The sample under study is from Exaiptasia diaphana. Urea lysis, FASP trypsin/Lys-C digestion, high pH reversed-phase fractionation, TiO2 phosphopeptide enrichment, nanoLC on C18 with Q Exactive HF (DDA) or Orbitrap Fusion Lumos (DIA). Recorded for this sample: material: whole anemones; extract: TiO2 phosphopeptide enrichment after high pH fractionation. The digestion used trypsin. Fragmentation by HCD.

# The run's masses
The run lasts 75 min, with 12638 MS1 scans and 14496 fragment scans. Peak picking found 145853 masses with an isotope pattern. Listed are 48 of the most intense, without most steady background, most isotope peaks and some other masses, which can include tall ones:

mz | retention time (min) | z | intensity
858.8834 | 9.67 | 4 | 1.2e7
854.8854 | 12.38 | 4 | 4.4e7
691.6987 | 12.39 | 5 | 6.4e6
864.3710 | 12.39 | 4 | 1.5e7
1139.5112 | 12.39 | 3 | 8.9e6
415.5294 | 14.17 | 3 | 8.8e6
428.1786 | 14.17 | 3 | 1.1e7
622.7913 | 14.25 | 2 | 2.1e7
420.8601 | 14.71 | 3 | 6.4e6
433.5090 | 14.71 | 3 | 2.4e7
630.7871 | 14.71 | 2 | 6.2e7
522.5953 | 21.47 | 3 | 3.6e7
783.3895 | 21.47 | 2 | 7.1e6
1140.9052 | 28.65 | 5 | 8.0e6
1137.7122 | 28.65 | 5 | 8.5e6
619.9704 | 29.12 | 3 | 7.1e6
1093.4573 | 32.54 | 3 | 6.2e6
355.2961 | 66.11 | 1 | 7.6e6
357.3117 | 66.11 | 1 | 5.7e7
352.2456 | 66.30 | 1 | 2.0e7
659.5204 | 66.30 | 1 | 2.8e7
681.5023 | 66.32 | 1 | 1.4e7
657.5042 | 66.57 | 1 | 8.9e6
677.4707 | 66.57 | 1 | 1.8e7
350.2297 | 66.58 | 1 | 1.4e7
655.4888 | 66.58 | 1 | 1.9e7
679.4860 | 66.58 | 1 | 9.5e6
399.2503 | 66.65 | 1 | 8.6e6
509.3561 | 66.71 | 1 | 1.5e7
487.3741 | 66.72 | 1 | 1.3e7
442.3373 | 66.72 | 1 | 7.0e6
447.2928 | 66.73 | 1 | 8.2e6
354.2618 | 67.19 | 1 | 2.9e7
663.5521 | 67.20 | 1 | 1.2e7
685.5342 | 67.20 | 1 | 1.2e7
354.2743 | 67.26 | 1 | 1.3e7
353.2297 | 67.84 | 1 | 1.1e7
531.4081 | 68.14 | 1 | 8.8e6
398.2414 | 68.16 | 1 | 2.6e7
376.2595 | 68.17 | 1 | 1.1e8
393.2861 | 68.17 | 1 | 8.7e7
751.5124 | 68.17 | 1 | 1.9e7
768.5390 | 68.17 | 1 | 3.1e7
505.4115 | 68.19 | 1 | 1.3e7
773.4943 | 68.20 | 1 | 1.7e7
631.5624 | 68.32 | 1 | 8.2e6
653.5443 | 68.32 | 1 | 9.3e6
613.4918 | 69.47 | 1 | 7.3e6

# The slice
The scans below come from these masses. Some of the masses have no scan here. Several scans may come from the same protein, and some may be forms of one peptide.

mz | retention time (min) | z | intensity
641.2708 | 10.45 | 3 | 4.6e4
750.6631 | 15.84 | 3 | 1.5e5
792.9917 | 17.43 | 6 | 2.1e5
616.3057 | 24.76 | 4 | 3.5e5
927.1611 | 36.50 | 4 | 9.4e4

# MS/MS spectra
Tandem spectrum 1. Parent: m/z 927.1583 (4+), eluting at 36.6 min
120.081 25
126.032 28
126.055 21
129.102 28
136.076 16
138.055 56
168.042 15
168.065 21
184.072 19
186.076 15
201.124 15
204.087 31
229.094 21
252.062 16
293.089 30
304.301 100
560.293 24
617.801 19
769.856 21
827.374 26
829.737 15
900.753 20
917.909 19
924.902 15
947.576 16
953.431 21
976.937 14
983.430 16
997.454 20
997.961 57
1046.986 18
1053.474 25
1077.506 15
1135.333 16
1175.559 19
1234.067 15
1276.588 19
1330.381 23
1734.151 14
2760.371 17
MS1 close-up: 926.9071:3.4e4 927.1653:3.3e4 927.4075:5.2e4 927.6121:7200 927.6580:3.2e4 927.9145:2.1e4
Peaks accounted for: 120.081 [imm F], 136.076 [imm Y], 229.094 [b2], 560.293 [y9 2+], 617.801 [y10 2+], 997.454 [y17 2+], 997.961 [y17 2+ iso1], 1046.986 [y18 2+], 1175.559 [y20 2+], 1276.588 [y22 2+]
Likeliest peptide: NNGFDANDSAFSDEKVNNLDTSDDNSYPRPVMR at M+1, probability 0.35 / NNGFDAN(deam)DSAFSDEKVNNLDTSDDNSYPRPVMR, probability 0.15 / NN(deam)GFDANDSAFSDEKVNNLDTSDDNSYPRPVMR, probability 0.10
Protein: cyclin-dependent kinase (A0A913X2Q7), if the peptide is right

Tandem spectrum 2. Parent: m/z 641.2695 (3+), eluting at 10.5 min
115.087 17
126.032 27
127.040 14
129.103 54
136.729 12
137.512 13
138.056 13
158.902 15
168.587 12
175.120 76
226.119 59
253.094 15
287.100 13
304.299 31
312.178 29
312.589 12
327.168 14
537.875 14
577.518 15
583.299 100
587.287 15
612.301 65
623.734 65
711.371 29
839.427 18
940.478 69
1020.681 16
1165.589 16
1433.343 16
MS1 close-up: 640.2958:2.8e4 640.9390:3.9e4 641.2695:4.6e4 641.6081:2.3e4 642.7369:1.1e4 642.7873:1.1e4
Peaks accounted for: 175.120 [y1], 226.119 [internal-PQ], 287.100 [internal-DNG], 312.178 [y2], 327.168 [internal-TPQ], 583.299 [y9 2+], 612.301 [y4], 711.371 [y5], 839.427 [y6], 940.478 [y7], 1165.589 [y9]
Likeliest peptide: NS(ph)SDNGTPQTQVYHHR at M+1, probability 0.20 / NS(ph)SDN(deam)GTPQTQVYHHR, probability 0.20 / NSS(ph)DNGTPQTQVYHHR at M+1, probability 0.20 / NSSDNGT(ph)PQTQVYHHR at M+1, probability 0.20
Protein: DMAP1-binding domain-containing protein (A0A913X4A3), if the peptide is right

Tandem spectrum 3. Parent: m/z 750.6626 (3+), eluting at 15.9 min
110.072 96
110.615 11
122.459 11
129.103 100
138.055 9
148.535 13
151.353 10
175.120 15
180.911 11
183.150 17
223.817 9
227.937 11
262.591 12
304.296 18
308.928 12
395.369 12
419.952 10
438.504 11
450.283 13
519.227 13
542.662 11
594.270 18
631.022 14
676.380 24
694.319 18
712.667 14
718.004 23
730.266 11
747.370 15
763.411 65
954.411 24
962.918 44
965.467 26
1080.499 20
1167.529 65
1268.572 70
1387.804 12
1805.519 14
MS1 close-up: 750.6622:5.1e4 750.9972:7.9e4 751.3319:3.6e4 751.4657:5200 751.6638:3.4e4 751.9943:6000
Peaks accounted for: 110.072 [imm H], 175.120 [y1], 450.283 [y3], 594.270 [b11-H3PO4 2+], 676.380 [y5], 694.319 [y12-H2O 2+], 718.004 [precursor-H3PO4 3+], 747.370 [b7-H3PO4], 763.411 [y6], 962.918 [y17-H3PO4 2+], 965.467 [y8], 1080.499 [y9], 1167.529 [y10], 1268.572 [y11]
Likeliest peptide: KVSEAS(ph)YHTSDSDSPEKFR, probability 0.65 / KVS(ph)EASYHTSDSDSPEKFR, probability 0.30
Protein: START domain-containing protein (A0A913YAM3)

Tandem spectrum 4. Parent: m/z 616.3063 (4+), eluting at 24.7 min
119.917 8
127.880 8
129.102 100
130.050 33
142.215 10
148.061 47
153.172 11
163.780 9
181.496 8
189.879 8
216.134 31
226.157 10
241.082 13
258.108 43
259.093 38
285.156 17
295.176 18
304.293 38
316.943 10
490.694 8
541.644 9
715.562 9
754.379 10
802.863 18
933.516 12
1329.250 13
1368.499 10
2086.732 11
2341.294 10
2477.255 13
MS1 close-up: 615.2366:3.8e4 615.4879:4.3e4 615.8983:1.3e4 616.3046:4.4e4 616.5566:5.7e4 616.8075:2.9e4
Peaks accounted for: 129.102 [b2 2+], 754.379 [y6], 802.863 [y13 2+]
Likeliest peptide: KKPLENFYKEDDAELLEAT(ph)K at M+1, probability 0.35 / KKPLENFY(ph)KEDDAELLEATK at M+1, probability 0.25
Protein: DMAP1-binding domain-containing protein (A0A913X4A3), if the peptide is right

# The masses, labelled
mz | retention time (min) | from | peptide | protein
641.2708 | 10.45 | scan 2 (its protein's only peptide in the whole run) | NS(ph)SDNGTPQTQVYHHR at M+1 (only a guess) | DMAP1-binding domain-containing protein (A0A913X4A3), if the peptide is right (rests on one peptide)
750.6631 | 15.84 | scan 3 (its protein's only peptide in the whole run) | KVSEAS(ph)YHTSDSDSPEKFR (site uncertain) | START domain-containing protein (A0A913YAM3) (rests on one peptide)
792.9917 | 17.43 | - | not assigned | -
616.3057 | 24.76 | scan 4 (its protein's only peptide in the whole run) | KKPLENFYKEDDAELLEAT(ph)K at M+1 (only a guess) | DMAP1-binding domain-containing protein (A0A913X4A3), if the peptide is right (rests on one peptide)
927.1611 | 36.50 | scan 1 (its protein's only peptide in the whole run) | NNGFDANDSAFSDEKVNNLDTSDDNSYPRPVMR at M+1 (only a guess) | cyclin-dependent kinase (A0A913X2Q7), if the peptide is right (rests on one peptide)